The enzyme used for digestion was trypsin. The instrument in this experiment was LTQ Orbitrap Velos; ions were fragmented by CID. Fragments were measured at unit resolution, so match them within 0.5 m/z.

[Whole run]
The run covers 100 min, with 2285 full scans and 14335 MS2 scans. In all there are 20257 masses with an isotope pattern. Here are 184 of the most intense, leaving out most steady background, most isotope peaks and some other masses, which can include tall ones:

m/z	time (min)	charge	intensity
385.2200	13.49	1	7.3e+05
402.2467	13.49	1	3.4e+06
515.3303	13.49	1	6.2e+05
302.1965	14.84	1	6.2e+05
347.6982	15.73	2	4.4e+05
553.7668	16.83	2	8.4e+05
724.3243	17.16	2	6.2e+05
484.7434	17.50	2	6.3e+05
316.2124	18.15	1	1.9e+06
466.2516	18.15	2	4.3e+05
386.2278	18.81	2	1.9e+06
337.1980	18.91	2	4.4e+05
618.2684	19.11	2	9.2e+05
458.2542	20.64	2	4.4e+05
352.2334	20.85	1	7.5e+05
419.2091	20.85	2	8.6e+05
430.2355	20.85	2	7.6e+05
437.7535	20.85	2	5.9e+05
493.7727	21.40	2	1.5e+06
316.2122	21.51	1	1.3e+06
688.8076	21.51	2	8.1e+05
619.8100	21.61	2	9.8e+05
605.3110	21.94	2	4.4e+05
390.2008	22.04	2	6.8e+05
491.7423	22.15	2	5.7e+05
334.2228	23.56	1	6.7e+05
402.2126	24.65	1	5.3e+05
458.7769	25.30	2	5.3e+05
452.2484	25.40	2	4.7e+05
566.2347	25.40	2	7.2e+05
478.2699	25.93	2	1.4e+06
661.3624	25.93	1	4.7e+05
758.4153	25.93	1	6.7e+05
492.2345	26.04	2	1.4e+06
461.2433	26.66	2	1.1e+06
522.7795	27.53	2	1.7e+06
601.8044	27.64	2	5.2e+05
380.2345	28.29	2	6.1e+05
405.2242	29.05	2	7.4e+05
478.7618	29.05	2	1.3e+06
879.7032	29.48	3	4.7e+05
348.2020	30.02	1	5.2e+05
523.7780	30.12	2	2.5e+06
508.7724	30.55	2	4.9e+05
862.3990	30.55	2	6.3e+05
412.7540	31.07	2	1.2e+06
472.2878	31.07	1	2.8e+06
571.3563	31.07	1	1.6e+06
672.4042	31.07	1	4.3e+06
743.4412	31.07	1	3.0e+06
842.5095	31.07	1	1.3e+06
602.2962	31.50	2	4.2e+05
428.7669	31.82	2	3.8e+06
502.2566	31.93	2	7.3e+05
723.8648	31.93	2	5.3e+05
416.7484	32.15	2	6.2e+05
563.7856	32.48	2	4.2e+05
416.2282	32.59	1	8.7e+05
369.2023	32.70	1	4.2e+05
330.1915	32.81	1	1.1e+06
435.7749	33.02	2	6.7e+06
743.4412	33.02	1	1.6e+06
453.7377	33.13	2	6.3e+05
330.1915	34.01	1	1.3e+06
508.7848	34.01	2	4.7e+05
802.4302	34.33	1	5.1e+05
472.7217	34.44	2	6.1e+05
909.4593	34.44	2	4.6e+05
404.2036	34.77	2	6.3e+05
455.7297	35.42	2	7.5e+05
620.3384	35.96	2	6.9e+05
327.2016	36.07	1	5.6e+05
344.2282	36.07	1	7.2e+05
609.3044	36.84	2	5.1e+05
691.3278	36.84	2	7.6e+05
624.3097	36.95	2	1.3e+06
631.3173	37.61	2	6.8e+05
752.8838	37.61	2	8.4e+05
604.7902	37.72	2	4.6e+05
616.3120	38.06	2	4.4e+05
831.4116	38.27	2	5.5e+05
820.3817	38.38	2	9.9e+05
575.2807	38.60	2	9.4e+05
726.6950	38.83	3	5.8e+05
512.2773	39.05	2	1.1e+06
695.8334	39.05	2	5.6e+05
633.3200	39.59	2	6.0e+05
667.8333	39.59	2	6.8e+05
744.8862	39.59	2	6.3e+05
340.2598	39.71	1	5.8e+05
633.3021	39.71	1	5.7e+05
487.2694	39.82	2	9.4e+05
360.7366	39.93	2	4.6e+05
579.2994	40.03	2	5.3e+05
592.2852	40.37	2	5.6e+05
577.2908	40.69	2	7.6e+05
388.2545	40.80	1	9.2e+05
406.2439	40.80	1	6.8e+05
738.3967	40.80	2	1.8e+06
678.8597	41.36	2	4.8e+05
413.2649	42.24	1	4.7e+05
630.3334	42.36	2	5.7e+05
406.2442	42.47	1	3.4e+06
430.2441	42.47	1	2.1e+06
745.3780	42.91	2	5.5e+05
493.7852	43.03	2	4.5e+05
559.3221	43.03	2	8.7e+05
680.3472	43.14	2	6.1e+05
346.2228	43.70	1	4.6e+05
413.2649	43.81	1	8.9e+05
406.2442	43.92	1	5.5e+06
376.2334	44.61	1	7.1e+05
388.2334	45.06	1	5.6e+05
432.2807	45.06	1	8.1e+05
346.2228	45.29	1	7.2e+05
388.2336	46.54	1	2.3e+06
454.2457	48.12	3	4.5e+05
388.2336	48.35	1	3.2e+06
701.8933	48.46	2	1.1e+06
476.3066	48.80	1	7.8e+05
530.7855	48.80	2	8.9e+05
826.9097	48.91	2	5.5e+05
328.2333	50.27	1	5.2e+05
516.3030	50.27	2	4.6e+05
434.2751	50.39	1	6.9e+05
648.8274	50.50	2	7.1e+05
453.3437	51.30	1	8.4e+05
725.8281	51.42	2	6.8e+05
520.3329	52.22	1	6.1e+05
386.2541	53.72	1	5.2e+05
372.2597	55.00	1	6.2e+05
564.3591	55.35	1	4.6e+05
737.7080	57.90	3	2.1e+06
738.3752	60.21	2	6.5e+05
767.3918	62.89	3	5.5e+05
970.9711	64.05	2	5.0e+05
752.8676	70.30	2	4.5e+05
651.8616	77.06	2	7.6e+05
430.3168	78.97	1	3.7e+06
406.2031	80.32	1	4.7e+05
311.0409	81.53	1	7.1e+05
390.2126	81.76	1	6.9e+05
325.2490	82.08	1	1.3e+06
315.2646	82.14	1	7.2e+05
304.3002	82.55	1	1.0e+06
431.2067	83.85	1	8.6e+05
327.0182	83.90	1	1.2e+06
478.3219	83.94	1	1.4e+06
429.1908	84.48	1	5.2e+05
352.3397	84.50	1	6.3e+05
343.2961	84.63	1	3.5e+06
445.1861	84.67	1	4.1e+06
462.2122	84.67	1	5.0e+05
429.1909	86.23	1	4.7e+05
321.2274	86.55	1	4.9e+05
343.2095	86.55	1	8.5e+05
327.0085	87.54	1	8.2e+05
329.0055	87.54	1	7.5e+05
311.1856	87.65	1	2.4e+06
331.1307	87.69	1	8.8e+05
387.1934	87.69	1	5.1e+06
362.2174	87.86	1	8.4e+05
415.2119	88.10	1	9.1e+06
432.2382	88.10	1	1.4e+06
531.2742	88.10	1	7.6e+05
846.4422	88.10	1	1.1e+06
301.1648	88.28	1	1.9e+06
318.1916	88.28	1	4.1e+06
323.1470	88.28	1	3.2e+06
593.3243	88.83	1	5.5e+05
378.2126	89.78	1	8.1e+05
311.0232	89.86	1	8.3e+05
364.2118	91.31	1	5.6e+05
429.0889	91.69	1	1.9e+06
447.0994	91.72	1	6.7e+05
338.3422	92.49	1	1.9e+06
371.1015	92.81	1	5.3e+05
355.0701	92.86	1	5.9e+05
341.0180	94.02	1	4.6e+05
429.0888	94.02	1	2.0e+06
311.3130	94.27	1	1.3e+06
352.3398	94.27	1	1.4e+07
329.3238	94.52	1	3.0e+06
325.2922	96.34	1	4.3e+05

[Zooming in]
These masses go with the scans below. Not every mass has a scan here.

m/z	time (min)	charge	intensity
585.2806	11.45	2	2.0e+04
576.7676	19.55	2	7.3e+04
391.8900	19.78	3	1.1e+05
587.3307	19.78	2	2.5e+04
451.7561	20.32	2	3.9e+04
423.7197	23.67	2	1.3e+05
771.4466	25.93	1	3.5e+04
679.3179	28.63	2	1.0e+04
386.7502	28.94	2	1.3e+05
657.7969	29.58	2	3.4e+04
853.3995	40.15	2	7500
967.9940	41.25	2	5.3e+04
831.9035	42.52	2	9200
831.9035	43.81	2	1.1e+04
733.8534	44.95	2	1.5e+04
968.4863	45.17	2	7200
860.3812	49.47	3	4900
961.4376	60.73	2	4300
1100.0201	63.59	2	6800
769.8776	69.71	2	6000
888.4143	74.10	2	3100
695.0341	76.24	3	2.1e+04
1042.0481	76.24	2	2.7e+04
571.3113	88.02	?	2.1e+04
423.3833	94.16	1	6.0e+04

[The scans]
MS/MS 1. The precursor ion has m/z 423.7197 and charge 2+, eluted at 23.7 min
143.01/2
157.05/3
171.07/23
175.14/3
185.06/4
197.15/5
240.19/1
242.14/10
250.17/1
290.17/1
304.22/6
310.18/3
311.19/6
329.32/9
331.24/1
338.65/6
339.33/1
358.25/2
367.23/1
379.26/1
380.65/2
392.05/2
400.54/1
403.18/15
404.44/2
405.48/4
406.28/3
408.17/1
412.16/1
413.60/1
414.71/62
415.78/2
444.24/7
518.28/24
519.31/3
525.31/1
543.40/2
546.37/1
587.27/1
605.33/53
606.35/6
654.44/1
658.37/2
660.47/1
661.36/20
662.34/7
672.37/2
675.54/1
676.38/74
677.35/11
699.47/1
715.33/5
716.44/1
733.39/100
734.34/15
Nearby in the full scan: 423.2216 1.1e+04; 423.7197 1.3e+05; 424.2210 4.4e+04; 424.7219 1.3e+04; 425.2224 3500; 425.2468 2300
Labelled peaks: y1 = 175.14 | y2 = 304.22 | y3 = 403.18 | y4 = 518.28 | y5 = 605.33 | y6 = 676.38 | y6^2 = 338.65 | y7 = 733.39 | b2 = 171.07 | b3 = 242.14 | b4 = 329.32 | b5 = 444.24 | b7 = 672.37 | y1-18 = 157.05 | y6-18 = 658.37 | y7-18 = 715.33 | y7-18^2 = 358.25 | b4-18 = 311.19 | precursor-18^2 = 414.71 | y4 iso1 = 519.31 | y5 iso1 = 606.35 | y6 iso1 = 677.35 | y7 iso1 = 734.34
What it could be:
- IGASDVER - 0.99

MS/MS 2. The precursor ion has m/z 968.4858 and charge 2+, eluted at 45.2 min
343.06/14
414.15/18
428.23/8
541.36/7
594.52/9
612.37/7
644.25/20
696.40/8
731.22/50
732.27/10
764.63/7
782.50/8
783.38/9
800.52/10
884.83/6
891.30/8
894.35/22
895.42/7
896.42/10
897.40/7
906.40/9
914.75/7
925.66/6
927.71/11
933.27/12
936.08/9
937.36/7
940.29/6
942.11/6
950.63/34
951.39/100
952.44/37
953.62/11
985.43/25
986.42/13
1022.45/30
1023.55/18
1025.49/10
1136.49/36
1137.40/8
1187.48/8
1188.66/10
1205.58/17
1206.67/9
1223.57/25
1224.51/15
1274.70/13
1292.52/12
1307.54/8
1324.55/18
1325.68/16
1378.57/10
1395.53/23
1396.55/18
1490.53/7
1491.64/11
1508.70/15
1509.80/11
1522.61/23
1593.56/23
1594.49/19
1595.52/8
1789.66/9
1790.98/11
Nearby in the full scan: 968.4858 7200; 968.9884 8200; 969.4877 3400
Labelled peaks: y3 = 343.06 | y4 = 414.15 | y6 = 644.25 | y7 = 731.22 | y8 = 894.35 | y9 = 951.39 | y10 = 1022.45 | y11 = 1136.49 | y12 = 1223.57 | y13 = 1324.55 | y14 = 1395.53 | y15 = 1508.70 | b4 = 428.23 | b5 = 541.36 | b6 = 612.37 | b8 = 800.52 | b10 = 985.43 | b12 = 1205.58 | b13 = 1292.52 | b15 = 1522.61 | b16 = 1593.56 | b18 = 1789.66 | y9-18 = 933.27 | y13-17 = 1307.54 | y14-17 = 1378.57 | y15-18 = 1490.53 | y15-17 = 1491.64 | b7-17 = 696.40 | b8-18 = 782.50 | b8-17 = 783.38 | b9-18 = 896.42 | b11-17 = 1025.49 | b12-18 = 1187.48 | y7 iso1 = 732.27 | y8 iso1 = 895.42 | y9 iso1 = 952.44 | b10 iso1 = 986.42 | y10 iso1 = 1023.55 | y11 iso1 = 1137.40 | b12 iso1 = 1206.67 | y12 iso1 = 1224.51 | y13 iso1 = 1325.68 | y14 iso1 = 1396.55 | y15 iso1 = 1509.80 | b16 iso1 = 1594.49
What it could be:
- NTVIIATSNAGYSN[Deamidated]DAPVK - 0.95

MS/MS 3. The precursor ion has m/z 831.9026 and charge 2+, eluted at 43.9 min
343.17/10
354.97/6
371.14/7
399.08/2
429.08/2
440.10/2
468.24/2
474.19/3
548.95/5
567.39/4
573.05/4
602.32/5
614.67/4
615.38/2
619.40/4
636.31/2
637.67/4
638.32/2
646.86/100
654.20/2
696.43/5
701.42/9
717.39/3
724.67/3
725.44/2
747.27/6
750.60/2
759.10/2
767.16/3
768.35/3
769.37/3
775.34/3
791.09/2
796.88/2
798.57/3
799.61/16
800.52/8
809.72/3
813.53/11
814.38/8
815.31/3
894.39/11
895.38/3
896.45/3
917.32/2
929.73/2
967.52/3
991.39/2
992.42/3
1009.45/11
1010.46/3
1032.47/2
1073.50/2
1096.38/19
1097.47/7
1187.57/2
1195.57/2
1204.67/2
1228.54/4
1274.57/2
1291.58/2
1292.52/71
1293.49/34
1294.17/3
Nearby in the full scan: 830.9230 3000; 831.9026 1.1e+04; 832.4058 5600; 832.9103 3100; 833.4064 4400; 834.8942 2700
Labelled peaks: y5 = 619.40 | y7 = 747.27 | y8 = 894.39 | y9 = 1009.45 | y10 = 1096.38 | y11 = 1195.57 | y12 = 1292.52 | y12^2 = 646.86 | b4 = 371.14 | b5 = 468.24 | b6 = 567.39 | b8 = 769.37 | y5-17 = 602.32 | y9-18 = 991.39 | y9-17 = 992.42 | y12-18 = 1274.57 | b7-18 = 636.31 | b13-18 = 1228.54 | a4 = 343.17 | y8 iso1 = 895.38 | y9 iso1 = 1010.46 | y10 iso1 = 1097.47 | y12 iso1 = 1293.49
What it could be:
- LTGVPVSN[Deamidated]M[Oxidation]GASDIER - 0.98

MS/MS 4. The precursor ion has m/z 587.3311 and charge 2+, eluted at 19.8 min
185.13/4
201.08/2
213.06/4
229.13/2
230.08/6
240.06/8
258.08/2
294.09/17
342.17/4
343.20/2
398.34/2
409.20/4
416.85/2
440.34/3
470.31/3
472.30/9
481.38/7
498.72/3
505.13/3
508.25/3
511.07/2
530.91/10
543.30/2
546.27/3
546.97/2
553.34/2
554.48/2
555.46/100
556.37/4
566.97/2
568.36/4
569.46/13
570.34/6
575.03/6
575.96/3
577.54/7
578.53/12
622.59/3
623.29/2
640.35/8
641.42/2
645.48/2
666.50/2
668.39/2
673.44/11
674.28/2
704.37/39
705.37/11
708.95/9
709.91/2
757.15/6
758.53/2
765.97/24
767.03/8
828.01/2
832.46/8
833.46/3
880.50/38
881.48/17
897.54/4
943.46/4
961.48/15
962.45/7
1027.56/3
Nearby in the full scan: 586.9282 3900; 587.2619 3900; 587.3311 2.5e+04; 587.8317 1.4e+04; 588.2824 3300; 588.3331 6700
Labelled peaks: y2 = 294.09 | y3 = 409.20 | y4 = 508.25 | y6 = 704.37 | y7 = 832.46 | y7^2 = 416.85 | y8 = 961.48 | y8^2 = 481.38 | y9^2 = 530.91 | b2 = 213.06 | b3 = 342.17 | b4 = 470.31 | b6 = 666.50 | b8 = 880.50 | b9 = 1027.56 | y8-18 = 943.46 | y8-18^2 = 472.30 | a2 = 185.13 | precursor-18^2 = 578.53 | y6 iso1 = 705.37 | y7 iso1 = 833.46 | b8 iso1 = 881.48 | y8 iso1 = 962.45
What it could be:
- IVEKPVVDM[Oxidation]K - 0.99

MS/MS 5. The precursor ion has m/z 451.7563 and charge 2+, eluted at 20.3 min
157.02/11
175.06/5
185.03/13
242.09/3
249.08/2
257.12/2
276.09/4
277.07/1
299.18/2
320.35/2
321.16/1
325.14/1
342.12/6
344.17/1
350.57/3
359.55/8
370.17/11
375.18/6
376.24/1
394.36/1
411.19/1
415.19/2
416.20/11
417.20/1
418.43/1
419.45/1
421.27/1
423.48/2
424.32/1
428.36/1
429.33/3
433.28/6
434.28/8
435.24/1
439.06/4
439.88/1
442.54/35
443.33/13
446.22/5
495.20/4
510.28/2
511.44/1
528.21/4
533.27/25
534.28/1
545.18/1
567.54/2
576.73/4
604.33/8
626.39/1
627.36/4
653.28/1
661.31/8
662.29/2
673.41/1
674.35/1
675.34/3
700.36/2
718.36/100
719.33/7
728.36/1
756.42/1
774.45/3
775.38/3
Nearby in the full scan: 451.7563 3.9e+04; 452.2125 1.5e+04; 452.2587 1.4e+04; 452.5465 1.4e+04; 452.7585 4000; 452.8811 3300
Labelled peaks: y1 = 175.06 | y2 = 276.09 | y3 = 375.18 | y4 = 446.22 | y5 = 533.27 | y6 = 604.33 | y7 = 661.31 | y8 = 718.36 | y9^2 = 416.20 | b2 = 185.03 | b3 = 242.09 | b4 = 299.18 | b5 = 370.17 | b7 = 528.21 | b8 = 627.36 | b7-18 = 510.28 | a5 = 342.12 | y1-18 or a2 = 157.02 | precursor-18^2 = 442.54 | y3 iso1 = 376.24 | y5 iso1 = 534.28 | y7 iso1 = 662.29 | y8 iso1 = 719.33
What it could be:
- ALGGASAVTR - 0.99

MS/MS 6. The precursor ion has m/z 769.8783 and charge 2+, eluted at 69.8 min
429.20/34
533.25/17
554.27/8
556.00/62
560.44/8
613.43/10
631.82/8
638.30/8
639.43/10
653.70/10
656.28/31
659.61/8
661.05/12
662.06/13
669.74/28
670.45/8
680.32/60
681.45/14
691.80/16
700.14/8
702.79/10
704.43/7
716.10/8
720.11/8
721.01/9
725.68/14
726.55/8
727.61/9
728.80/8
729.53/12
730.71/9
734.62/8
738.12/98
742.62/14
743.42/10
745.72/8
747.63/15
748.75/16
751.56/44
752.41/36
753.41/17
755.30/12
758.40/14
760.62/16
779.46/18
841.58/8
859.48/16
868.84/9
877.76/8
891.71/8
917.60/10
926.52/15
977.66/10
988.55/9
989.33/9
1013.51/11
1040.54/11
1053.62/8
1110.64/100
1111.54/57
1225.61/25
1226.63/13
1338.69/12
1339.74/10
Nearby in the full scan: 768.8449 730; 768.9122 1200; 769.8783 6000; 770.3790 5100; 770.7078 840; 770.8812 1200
Labelled peaks: y4 = 533.25 | y5 = 680.32 | y6 = 779.46 | y7 = 926.52 | y8 = 1013.51 | y9 = 1110.64 | y9^2 = 556.00 | y10 = 1225.61 | y11 = 1338.69 | b4 = 429.20 | b8 = 859.48 | b8-18 = 841.58 | b9-18 = 988.55 | b6 or y10^2 = 613.43 | y5 iso1 = 681.45 | y9 iso1 = 1111.54 | y10 iso1 = 1226.63 | y11 iso1 = 1339.74
What it could be:
- VTLDPSFVFENDR - 0.99

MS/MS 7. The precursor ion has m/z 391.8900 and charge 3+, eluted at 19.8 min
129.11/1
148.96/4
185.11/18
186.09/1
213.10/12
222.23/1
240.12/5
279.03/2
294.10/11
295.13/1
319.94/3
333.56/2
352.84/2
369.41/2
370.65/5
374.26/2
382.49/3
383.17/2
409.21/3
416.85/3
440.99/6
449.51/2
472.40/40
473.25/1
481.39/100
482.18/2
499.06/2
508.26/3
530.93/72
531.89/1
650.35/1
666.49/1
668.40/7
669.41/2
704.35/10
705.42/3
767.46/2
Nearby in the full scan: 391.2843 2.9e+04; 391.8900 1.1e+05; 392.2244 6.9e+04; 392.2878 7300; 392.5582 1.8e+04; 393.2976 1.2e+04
Same neutral mass as scan 4, in a different charge state and at about the same time. Shared peaks include scan 4's b2, y2, y3, y4, y6, y7^2, y8^2 and y9^2.
Labelled peaks: y2 = 294.10 | y3 = 409.21 | y4 = 508.26 | y6 = 704.35 | y6^2 = 352.84 | y7^2 = 416.85 | y8^2 = 481.39 | y9^2 = 530.93 | b2 = 213.10 | b8^2 = 440.99 | y8-18^2 = 472.40 | a2 = 185.11 | y6 iso1 = 705.42
What it could be:
- IVEKPVVDM[Oxidation]K - 0.99

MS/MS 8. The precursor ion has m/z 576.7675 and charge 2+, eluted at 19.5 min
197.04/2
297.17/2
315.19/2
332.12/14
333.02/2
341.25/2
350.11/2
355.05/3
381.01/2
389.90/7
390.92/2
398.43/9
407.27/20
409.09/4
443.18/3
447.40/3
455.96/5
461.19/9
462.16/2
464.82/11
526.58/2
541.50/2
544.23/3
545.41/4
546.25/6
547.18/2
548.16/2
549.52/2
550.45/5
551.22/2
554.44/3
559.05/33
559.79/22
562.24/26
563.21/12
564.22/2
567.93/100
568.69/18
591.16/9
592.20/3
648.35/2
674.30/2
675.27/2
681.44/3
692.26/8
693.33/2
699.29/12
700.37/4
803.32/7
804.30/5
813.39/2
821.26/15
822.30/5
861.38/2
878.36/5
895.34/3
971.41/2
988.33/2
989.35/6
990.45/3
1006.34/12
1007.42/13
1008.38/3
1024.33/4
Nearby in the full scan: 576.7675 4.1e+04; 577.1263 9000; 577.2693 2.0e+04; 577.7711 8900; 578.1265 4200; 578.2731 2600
Labelled peaks: y3 = 332.12 | y4 = 461.19 | y5 = 562.24 | y6 = 699.29 | y6^2 = 350.11 | y7 = 813.39 | y7^2 = 407.27 | y8^2 = 464.82 | b5 = 591.16 | b6 = 692.26 | b7 = 821.26 | b8 = 878.36 | b9 = 1006.34 | y4-18 = 443.18 | y5-18 = 544.23 | y7-18^2 = 398.43 | y9-17 = 1024.33 | b6-17 = 675.27 | b7-18 = 803.32 | b9-18 = 988.33 | b9-17 = 989.35 | a2 = 197.04 | precursor-18^2 = 567.93 | y4 iso1 = 462.16 | y5 iso1 = 563.21 | b5 iso1 = 592.20 | b6 iso1 = 693.33 | y6 iso1 = 700.37 | b7 iso1 = 822.30 | b9-17 iso1 = 990.45
What it could be:
- [Gln->pyro-Glu]-QIDNHTEGQK - 0.99

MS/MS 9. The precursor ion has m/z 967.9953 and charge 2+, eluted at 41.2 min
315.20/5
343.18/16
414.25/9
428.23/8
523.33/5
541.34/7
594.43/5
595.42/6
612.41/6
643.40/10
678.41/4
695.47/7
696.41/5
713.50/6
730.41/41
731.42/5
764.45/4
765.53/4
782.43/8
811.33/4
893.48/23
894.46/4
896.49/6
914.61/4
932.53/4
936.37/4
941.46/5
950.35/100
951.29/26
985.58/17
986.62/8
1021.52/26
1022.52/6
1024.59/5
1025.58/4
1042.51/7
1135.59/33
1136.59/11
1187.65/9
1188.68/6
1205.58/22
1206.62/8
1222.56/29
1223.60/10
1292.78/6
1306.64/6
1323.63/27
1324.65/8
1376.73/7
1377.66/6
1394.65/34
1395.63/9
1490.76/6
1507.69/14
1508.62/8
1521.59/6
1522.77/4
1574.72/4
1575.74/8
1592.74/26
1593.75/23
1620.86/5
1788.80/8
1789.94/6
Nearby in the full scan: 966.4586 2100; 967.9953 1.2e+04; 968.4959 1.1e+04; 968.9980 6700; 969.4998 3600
Compared with scan 2, this peptide measures about 0.98 Da lighter. The peaks in common include that scan's b4, b5, b6, b10, b12, b13, y3 and y4.
Labelled peaks: y3 = 343.18 | y4 = 414.25 | y6 = 643.40 | y7 = 730.41 | y8 = 893.48 | y9 = 950.35 | y10 = 1021.52 | y11 = 1135.59 | y12 = 1222.56 | y13 = 1323.63 | y14 = 1394.65 | y15 = 1507.69 | y16 = 1620.86 | b3 = 315.20 | b4 = 428.23 | b5 = 541.34 | b6 = 612.41 | b7 = 713.50 | b9 = 914.61 | b10 = 985.58 | b11 = 1042.51 | b12 = 1205.58 | b13 = 1292.78 | b15 = 1521.59 | b16 = 1592.74 | b18 = 1788.80 | y9-18 = 932.53 | y13-17 = 1306.64 | y14-18 = 1376.73 | y15-17 = 1490.76 | b5-18 = 523.33 | b6-18 = 594.43 | b6-17 = 595.42 | b7-18 = 695.47 | b8-18 = 782.43 | b9-18 = 896.49 | b11-18 = 1024.59 | b12-18 = 1187.65 | b16-18 = 1574.72 | b16-17 = 1575.74 | y7 iso1 = 731.42 | y8 iso1 = 894.46 | y9 iso1 = 951.29 | b10 iso1 = 986.62 | y10 iso1 = 1022.52 | y11 iso1 = 1136.59 | b12 iso1 = 1206.62 | y12 iso1 = 1223.60 | y13 iso1 = 1324.65 | y14 iso1 = 1395.63 | y15 iso1 = 1508.62 | b15 iso1 = 1522.77 | b16 iso1 = 1593.75 | b18 iso1 = 1789.94
What it could be:
- NTVIIATSNAGYSNDAPVK - 0.99

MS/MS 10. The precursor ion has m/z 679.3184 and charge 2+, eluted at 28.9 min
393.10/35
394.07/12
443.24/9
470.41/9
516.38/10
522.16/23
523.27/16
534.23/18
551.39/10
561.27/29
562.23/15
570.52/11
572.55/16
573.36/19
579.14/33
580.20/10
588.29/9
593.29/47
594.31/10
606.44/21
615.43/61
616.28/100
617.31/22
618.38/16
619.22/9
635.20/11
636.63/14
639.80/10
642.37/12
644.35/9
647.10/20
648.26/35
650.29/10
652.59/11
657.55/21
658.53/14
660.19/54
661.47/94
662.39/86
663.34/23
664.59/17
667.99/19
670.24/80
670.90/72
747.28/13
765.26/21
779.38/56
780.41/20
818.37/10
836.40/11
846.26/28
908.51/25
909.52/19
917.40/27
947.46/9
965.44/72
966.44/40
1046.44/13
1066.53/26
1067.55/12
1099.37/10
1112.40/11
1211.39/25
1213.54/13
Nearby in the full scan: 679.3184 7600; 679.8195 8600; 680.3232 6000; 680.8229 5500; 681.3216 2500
Labelled peaks: y4 = 522.16 | y5 = 593.29 | y7 = 779.38 | y8 = 908.51 | y9 = 965.44 | y10 = 1066.53 | y11^2 = 615.43 | b6 = 579.14 | b8 = 765.26 | b9 = 836.40 | b11 = 1112.40 | b12 = 1211.39 | b6-18 = 561.27 | b7-18 = 660.19 | b8-18 = 747.28 | b9-18 = 818.37 | y3 or b4 = 393.10 | b10-18 or y9-18 = 947.46 | precursor-18^2 = 670.24 | b6-18 iso1 = 562.23 | b6 iso1 = 580.20 | y5 iso1 = 594.31 | y7 iso1 = 780.41 | y9 iso1 = 966.44 | y10 iso1 = 1067.55
What it could be:
- GAYTGEVSAEM[Oxidation]VK - 0.99

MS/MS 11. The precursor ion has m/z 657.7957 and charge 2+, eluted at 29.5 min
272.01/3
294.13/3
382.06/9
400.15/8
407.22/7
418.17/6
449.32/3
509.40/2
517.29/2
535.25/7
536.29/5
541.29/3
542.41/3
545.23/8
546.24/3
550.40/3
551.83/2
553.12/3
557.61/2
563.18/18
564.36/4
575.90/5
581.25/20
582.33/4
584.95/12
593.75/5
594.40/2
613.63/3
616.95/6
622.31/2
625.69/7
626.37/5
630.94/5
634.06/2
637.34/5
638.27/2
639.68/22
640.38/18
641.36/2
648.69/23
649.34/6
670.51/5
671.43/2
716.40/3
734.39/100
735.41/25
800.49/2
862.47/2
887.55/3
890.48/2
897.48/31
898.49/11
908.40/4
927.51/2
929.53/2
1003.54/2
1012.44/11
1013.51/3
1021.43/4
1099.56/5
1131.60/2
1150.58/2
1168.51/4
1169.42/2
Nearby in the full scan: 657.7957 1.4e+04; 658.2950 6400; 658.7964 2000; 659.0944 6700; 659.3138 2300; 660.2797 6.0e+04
Labelled peaks: y2 = 294.13 | y3 = 407.22 | y4 = 536.29 | y5 = 637.34 | y6 = 734.39 | y7 = 897.48 | y7^2 = 449.32 | y8 = 1012.44 | y9 = 1099.56 | y9^2 = 550.40 | y10^2 = 593.75 | y11^2 = 622.31 | b5 = 418.17 | b6 = 581.25 | b9 = 908.40 | b10 = 1021.43 | y6-18 = 716.40 | y10-18^2 = 584.95 | b5-18 = 400.15 | b6-18 = 563.18 | b9-18 = 890.48 | b11-18 = 1150.58 | precursor-18^2 = 648.69 | b6-18 iso1 = 564.36 | b6 iso1 = 582.33 | y5 iso1 = 638.27 | y6 iso1 = 735.41 | y7 iso1 = 898.49 | y8 iso1 = 1013.51
What it could be:
- AGSSDYPTEIM[Oxidation]K - 0.99

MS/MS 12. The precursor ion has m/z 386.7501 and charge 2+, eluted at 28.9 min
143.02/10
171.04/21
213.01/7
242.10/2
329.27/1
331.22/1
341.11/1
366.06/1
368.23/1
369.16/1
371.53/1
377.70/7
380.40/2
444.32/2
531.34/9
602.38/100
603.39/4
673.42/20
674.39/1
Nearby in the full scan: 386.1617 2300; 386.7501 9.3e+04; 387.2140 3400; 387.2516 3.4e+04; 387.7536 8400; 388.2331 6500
Labelled peaks: y3 = 331.22 | y5 = 531.34 | y6 = 602.38 | y7 = 673.42 | b2 = 171.04 | b3 = 242.10 | a2 = 143.02 | precursor-18^2 = 377.70 | y6 iso1 = 603.39 | y7 iso1 = 674.39
What it could be:
- VAASLALK - 0.99

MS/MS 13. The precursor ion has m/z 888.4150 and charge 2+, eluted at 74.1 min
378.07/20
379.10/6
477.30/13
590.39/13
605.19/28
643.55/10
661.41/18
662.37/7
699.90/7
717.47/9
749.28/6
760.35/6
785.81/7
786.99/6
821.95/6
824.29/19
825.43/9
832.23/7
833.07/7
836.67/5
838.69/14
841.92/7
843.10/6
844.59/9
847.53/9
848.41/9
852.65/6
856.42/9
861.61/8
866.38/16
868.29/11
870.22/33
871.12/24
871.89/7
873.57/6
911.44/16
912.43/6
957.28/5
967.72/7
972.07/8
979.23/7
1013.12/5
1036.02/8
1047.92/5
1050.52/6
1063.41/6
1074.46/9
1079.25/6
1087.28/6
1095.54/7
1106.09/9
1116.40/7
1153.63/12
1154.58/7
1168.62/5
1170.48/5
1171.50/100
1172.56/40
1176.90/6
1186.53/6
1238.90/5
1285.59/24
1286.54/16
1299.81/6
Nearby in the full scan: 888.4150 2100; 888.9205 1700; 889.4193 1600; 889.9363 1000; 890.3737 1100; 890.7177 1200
Labelled peaks: y4 = 477.30 | y5 = 590.39 | y6 = 661.41 | y7 = 824.29 | y8 = 911.44 | y9 = 1074.46 | y10 = 1171.50 | y11 = 1285.59 | y11^2 = 643.55 | y12^2 = 699.90 | b3 = 378.07 | b5 = 605.19 | b10 = 1186.53 | b3 iso1 = 379.10 | y6 iso1 = 662.37 | y7 iso1 = 825.43 | y8 iso1 = 912.43 | y10 iso1 = 1172.56 | y11 iso1 = 1286.54
What it could be:
- DFDINPYSYALNTSR - 0.99

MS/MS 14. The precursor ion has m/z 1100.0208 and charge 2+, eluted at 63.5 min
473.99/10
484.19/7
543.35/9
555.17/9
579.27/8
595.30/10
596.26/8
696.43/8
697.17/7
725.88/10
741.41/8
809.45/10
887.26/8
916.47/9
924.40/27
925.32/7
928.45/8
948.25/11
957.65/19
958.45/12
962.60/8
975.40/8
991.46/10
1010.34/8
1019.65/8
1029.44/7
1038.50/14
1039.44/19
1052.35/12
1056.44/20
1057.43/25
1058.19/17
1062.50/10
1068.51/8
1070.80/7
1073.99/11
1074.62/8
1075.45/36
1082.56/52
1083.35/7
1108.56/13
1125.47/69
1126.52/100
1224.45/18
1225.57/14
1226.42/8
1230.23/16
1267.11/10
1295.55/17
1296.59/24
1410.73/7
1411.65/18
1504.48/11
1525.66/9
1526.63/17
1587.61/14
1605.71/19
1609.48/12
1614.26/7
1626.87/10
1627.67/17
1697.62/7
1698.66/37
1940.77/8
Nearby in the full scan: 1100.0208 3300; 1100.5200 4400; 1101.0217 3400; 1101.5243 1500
Labelled peaks: y5 = 595.30 | y6 = 696.43 | y7 = 809.45 | y8 = 924.40 | y9 = 1038.50 | y10 = 1125.47 | y11 = 1224.45 | y12 = 1295.55 | y13 = 1410.73 | y14 = 1525.66 | y15 = 1626.87 | y16 = 1697.62 | b10 = 975.40 | b11 = 1074.62 | b5-18 = 484.19 | b6-18 = 555.17 | b9-17 = 887.26 | b16-17 = 1587.61 | b11-18 or y20^2 = 1056.44 | y8 iso1 = 925.32 | y11 iso1 = 1225.57
What it could be:
- SVTDVATDDAVSNDLTN[Deamidated]GYLK - 0.90

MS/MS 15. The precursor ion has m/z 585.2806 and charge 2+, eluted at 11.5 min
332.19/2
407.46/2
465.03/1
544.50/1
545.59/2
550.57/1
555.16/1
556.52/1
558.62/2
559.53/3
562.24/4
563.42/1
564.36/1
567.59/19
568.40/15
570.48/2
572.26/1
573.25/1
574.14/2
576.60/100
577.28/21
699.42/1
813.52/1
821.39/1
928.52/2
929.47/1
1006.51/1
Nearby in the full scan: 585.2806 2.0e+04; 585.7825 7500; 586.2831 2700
Labelled peaks: y5 = 562.24 | y8 = 928.52 | precursor-18^2 = 576.60 | y5 iso1 = 563.42 | y8 iso1 = 929.47
What it could be:
- QIDNHTEGQK - 0.99

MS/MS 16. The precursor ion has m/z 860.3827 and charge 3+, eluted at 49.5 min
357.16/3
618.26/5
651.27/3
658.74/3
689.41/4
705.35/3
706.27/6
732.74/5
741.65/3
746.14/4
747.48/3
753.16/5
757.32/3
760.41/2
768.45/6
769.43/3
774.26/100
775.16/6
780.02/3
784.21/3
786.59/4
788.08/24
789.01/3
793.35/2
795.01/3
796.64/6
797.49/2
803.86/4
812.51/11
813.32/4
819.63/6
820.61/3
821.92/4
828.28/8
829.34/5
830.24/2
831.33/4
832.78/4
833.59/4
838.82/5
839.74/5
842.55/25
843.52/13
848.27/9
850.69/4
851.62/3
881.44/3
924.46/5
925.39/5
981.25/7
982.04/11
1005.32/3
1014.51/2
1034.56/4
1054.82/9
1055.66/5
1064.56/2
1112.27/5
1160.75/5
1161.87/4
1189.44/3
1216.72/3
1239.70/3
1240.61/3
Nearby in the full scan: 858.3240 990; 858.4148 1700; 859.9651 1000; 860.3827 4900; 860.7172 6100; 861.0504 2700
Labelled peaks: y10 = 1239.70 | y13^2 = 788.08 | y20^2 = 1112.27 | y21^2 = 1160.75 | y21^3 = 774.26 | y10 iso1 = 1240.61
What it could be:
- SGDPNM[Oxidation]GGSSVPTHWEPYTLESSK - 0.90

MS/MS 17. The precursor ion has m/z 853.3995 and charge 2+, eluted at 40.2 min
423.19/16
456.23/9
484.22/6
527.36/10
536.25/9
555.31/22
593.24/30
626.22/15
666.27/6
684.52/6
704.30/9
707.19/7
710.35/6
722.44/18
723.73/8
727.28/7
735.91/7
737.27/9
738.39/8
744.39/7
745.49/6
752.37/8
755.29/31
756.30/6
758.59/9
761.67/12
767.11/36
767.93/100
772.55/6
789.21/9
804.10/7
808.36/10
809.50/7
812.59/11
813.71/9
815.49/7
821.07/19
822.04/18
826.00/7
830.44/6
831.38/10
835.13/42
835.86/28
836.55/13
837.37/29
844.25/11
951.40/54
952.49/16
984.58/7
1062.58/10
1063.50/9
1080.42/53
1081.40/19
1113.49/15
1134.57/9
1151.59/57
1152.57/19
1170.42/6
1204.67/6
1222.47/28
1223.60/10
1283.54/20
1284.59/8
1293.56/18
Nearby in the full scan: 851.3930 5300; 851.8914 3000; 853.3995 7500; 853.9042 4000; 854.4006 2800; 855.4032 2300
Labelled peaks: y3 = 423.19 | y4 = 536.25 | y5 = 593.24 | y6 = 722.44 | y7 = 837.37 | y8 = 951.40 | y9 = 1080.42 | y10 = 1151.59 | y11 = 1222.47 | y12 = 1293.56 | b5 = 484.22 | b6 = 555.31 | b7 = 626.22 | b8 = 755.29 | b10 = 984.58 | b11 = 1113.49 | b12 = 1170.42 | b13 = 1283.54 | y6-18 = 704.30 | a5 = 456.23 | a6 = 527.36 | precursor-18^2 = 844.25 | b8 iso1 = 756.30 | y8 iso1 = 952.49 | y9 iso1 = 1081.40 | y10 iso1 = 1152.57 | y11 iso1 = 1223.60 | b13 iso1 = 1284.59
What it could be:
- ALVEAAAENDEGLM[Oxidation]EK - 0.99

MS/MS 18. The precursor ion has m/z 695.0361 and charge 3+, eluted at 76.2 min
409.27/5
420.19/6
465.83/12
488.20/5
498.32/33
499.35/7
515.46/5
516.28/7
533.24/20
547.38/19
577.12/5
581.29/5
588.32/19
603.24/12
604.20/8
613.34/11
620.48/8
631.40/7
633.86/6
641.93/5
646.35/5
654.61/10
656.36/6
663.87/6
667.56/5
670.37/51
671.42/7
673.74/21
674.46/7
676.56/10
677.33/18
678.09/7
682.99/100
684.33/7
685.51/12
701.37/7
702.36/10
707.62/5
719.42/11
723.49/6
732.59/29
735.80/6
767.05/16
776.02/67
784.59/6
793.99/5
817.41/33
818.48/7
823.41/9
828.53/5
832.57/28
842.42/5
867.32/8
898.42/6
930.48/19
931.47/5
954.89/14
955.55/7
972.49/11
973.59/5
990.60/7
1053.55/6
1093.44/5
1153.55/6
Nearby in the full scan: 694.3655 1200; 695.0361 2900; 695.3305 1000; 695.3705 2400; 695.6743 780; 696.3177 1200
Labelled peaks: y4 = 498.32 | y5 = 613.34 | y6 = 670.37 | y7 = 817.41 | y8 = 930.48 | y8^2 = 465.83 | y9^2 = 547.38 | y11^2 = 654.61 | y12^2 = 682.99 | y13^2 = 732.59 | y14^2 = 776.02 | y15^2 = 832.57 | b4 = 420.19 | b5 = 533.24 | b7 = 719.42 | b10 = 990.60 | b11 = 1153.55 | b12^2 = 633.86 | b14^2 = 735.80 | b17^2 = 898.42 | b18^2 = 954.89 | y14-18^2 = 767.05 | y15-18^2 = 823.41 | b6-17 = 603.24 | b7-18 = 701.37 | b7-17 = 702.36 | b10-18 = 972.49 | y4 iso1 = 499.35 | y6 iso1 = 671.42 | y7 iso1 = 818.48 | y8 iso1 = 931.47 | b10-18 iso1 = 973.59
What it could be:
- AANYLSVGTLYLM[Oxidation]GDPLLR - 0.99

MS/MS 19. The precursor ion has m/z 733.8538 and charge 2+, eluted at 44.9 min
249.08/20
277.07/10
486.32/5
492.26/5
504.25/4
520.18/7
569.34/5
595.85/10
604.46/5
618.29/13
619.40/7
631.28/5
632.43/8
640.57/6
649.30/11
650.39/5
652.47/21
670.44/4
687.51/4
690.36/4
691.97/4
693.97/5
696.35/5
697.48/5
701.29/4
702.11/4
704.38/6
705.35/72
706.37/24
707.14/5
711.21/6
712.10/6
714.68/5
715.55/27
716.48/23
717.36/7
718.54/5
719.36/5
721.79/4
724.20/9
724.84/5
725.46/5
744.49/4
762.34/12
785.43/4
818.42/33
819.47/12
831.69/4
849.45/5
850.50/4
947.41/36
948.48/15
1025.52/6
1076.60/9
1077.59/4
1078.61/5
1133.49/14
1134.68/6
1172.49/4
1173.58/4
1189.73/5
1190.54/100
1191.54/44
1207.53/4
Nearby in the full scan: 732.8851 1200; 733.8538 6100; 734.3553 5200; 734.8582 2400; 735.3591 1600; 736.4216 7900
Labelled peaks: y4 = 504.25 | y5 = 618.29 | y6 = 705.35 | y7 = 818.42 | y8 = 947.41 | y9 = 1076.60 | y10 = 1133.49 | y11 = 1190.54 | y11^2 = 595.85 | y12^2 = 652.47 | b2 = 277.07 | b5 = 520.18 | b6 = 649.30 | b7 = 762.34 | b8 = 849.45 | b11 = 1207.53 | y4-18 = 486.32 | y11-18 = 1172.49 | y11-17 = 1173.58 | b6-18 = 631.28 | a2 = 249.08 | a5 = 492.26 | precursor-18^2 = 724.84 | y5 iso1 = 619.40 | b6 iso1 = 650.39 | y6 iso1 = 706.37 | y7 iso1 = 819.47 | y8 iso1 = 948.48 | y9 iso1 = 1077.59 | y10 iso1 = 1134.68 | y11 iso1 = 1191.54
What it could be:
- YLGGEEISNDELK - 0.99

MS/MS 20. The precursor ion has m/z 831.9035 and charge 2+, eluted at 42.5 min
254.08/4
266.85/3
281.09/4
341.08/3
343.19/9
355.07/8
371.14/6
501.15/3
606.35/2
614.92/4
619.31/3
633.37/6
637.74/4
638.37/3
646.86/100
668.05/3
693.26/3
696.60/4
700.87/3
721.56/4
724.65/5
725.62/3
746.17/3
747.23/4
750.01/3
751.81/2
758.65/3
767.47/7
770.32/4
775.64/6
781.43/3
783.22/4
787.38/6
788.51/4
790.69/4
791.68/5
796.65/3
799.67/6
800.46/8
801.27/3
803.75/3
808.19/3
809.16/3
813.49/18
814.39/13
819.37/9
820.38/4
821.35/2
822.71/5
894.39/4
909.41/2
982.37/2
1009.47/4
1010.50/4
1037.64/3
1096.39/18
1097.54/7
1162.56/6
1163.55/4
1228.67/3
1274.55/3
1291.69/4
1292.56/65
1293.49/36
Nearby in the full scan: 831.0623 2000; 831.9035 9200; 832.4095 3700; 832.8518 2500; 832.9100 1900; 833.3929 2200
Same precursor as scan 3. The peaks in common include scan 3's b4, y5, y7, y8, y9, y10, y12 and y12^2.
Labelled peaks: y5 = 619.31 | y7 = 747.23 | y8 = 894.39 | y9 = 1009.47 | y10 = 1096.39 | y12 = 1292.56 | y12^2 = 646.86 | b4 = 371.14 | y12-18 = 1274.55 | b3-18 = 254.08 | a4 = 343.19 | y10 iso1 = 1097.54 | y12 iso1 = 1293.49
What it could be:
- LTGVPVSN[Deamidated]M[Oxidation]GASDIER - 0.98

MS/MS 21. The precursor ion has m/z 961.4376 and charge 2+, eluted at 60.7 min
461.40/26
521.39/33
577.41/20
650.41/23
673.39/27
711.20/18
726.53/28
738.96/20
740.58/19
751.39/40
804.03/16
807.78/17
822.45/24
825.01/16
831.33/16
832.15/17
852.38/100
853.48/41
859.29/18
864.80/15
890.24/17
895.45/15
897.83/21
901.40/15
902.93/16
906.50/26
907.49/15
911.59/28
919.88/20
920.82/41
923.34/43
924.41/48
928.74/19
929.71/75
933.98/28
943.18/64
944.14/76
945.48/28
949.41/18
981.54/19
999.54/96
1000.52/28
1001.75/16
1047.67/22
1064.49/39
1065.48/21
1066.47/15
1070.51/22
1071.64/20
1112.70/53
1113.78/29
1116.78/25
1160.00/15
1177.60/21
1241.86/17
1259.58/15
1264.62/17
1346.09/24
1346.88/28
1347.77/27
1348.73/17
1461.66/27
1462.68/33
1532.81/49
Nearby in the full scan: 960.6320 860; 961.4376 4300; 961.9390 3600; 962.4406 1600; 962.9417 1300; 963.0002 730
Labelled peaks: y4 = 521.39 | y5 = 650.41 | y6 = 751.39 | y7 = 852.38 | y8 = 999.54 | y9 = 1112.70 | y10 = 1259.58 | y11 = 1346.88 | y12 = 1461.66 | y13 = 1532.81 | b4 = 461.40 | b8 = 923.34 | b9 = 1070.51 | y8-18 = 981.54 | y7 iso1 = 853.48 | y8 iso1 = 1000.52 | y9 iso1 = 1113.78 | y11 iso1 = 1347.77
What it could be:
- M[Oxidation]NQADSM[Oxidation]IFTTENFLK - 0.99

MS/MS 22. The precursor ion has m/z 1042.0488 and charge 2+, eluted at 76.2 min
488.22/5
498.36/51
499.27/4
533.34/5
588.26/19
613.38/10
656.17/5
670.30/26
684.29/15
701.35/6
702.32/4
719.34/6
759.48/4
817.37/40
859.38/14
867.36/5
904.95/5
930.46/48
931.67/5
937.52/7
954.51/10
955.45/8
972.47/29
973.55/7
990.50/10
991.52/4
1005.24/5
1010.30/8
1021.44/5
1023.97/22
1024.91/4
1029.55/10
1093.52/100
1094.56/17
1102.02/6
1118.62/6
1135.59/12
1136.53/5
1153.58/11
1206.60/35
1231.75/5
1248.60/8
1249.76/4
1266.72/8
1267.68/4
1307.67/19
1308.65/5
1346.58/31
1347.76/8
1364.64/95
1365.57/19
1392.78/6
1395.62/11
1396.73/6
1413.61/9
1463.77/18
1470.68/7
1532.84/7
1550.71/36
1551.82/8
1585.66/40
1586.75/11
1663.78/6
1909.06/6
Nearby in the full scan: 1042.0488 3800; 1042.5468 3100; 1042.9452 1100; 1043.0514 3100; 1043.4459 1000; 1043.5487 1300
The same neutral mass as scan 18, at another charge and at about the same time. Shared peaks include that scan's b7, b10, b11, y4, y5, y6, y7 and y8.
Labelled peaks: y4 = 498.36 | y5 = 613.38 | y6 = 670.30 | y7 = 817.37 | y8 = 930.46 | y9 = 1093.52 | y10 = 1206.60 | y11 = 1307.67 | y12 = 1364.64 | y13 = 1463.77 | y14 = 1550.71 | y15 = 1663.78 | b5 = 533.34 | b7 = 719.34 | b10 = 990.50 | b11 = 1153.58 | b12 = 1266.72 | b13 = 1413.61 | b14 = 1470.68 | b15 = 1585.66 | b18 = 1909.06 | y14-18 = 1532.84 | y16-18^2 = 904.95 | b7-18 = 701.35 | b9-18 = 859.38 | b10-18 = 972.47 | b11-18 = 1135.59 | b12-18 = 1248.60 | b13-18 = 1395.62 | y4 iso1 = 499.27 | b10 iso1 = 991.52 | y9 iso1 = 1094.56 | b12-18 iso1 = 1249.76 | b12 iso1 = 1267.68 | y11 iso1 = 1308.65 | y12 iso1 = 1365.57 | y14 iso1 = 1551.82 | b15 iso1 = 1586.75
What it could be:
- AANYLSVGTLYLM[Oxidation]GDPLLR - 0.99

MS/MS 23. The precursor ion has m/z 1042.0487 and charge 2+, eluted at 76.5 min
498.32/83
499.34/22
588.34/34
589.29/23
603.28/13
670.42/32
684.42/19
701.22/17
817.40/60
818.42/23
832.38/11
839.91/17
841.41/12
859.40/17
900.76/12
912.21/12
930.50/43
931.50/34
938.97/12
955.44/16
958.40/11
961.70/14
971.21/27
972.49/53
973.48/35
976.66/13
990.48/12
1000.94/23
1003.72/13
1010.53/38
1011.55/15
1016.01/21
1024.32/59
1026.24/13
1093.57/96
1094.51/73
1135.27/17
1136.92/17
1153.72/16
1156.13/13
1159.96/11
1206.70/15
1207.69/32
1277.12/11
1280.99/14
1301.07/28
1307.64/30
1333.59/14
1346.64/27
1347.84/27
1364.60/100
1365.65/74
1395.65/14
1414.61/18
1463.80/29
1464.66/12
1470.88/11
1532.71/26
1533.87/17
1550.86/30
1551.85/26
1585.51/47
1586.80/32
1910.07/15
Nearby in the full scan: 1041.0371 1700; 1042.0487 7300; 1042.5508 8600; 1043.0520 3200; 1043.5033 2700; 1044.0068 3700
The same precursor as scan 22 and at about the same time. Recurring here: that scan's y7, y8, y9, y10, y11, y12, y13 and y14.
Labelled peaks: y4 = 498.32 | y6 = 670.42 | y7 = 817.40 | y8 = 930.50 | y9 = 1093.57 | y10 = 1206.70 | y11 = 1307.64 | y12 = 1364.60 | y13 = 1463.80 | y14 = 1550.86 | y15^2 = 832.38 | y17^2 = 971.21 | b10 = 990.48 | b11 = 1153.72 | y12-18 = 1346.64 | y14-18 = 1532.71 | b6-17 = 603.28 | b9-18 = 859.40 | b10-18 = 972.49 | b13-18 = 1395.65 | y4 iso1 = 499.34 | y7 iso1 = 818.42 | b10-18 iso1 = 973.48 | y9 iso1 = 1094.51 | y12 iso1 = 1365.65 | y13 iso1 = 1464.66 | y14-18 iso1 = 1533.87 | y14 iso1 = 1551.85
What it could be:
- AANYLSVGTLYLM[Oxidation]GDPLLR - 0.99

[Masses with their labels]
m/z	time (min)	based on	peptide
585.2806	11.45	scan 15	QIDNHTEGQK
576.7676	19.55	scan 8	[Gln->pyro-Glu]-QIDNHTEGQK
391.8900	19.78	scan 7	IVEKPVVDM[Oxidation]K
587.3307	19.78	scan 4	IVEKPVVDM[Oxidation]K
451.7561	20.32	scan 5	ALGGASAVTR
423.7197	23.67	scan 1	IGASDVER
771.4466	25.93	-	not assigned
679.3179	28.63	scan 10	GAYTGEVSAEM[Oxidation]VK
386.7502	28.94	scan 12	VAASLALK
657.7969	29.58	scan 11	AGSSDYPTEIM[Oxidation]K
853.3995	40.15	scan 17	ALVEAAAENDEGLM[Oxidation]EK
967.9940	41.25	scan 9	NTVIIATSNAGYSNDAPVK
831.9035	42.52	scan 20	LTGVPVSN[Deamidated]M[Oxidation]GASDIER
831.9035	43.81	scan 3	LTGVPVSN[Deamidated]M[Oxidation]GASDIER
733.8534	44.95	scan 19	YLGGEEISNDELK
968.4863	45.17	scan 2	NTVIIATSNAGYSN[Deamidated]DAPVK
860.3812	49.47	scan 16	SGDPNM[Oxidation]GGSSVPTHWEPYTLESSK
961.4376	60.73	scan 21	M[Oxidation]NQADSM[Oxidation]IFTTENFLK
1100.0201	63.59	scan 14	SVTDVATDDAVSNDLTN[Deamidated]GYLK
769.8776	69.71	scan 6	VTLDPSFVFENDR
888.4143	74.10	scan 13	DFDINPYSYALNTSR
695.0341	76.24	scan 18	AANYLSVGTLYLM[Oxidation]GDPLLR
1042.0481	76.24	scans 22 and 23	AANYLSVGTLYLM[Oxidation]GDPLLR
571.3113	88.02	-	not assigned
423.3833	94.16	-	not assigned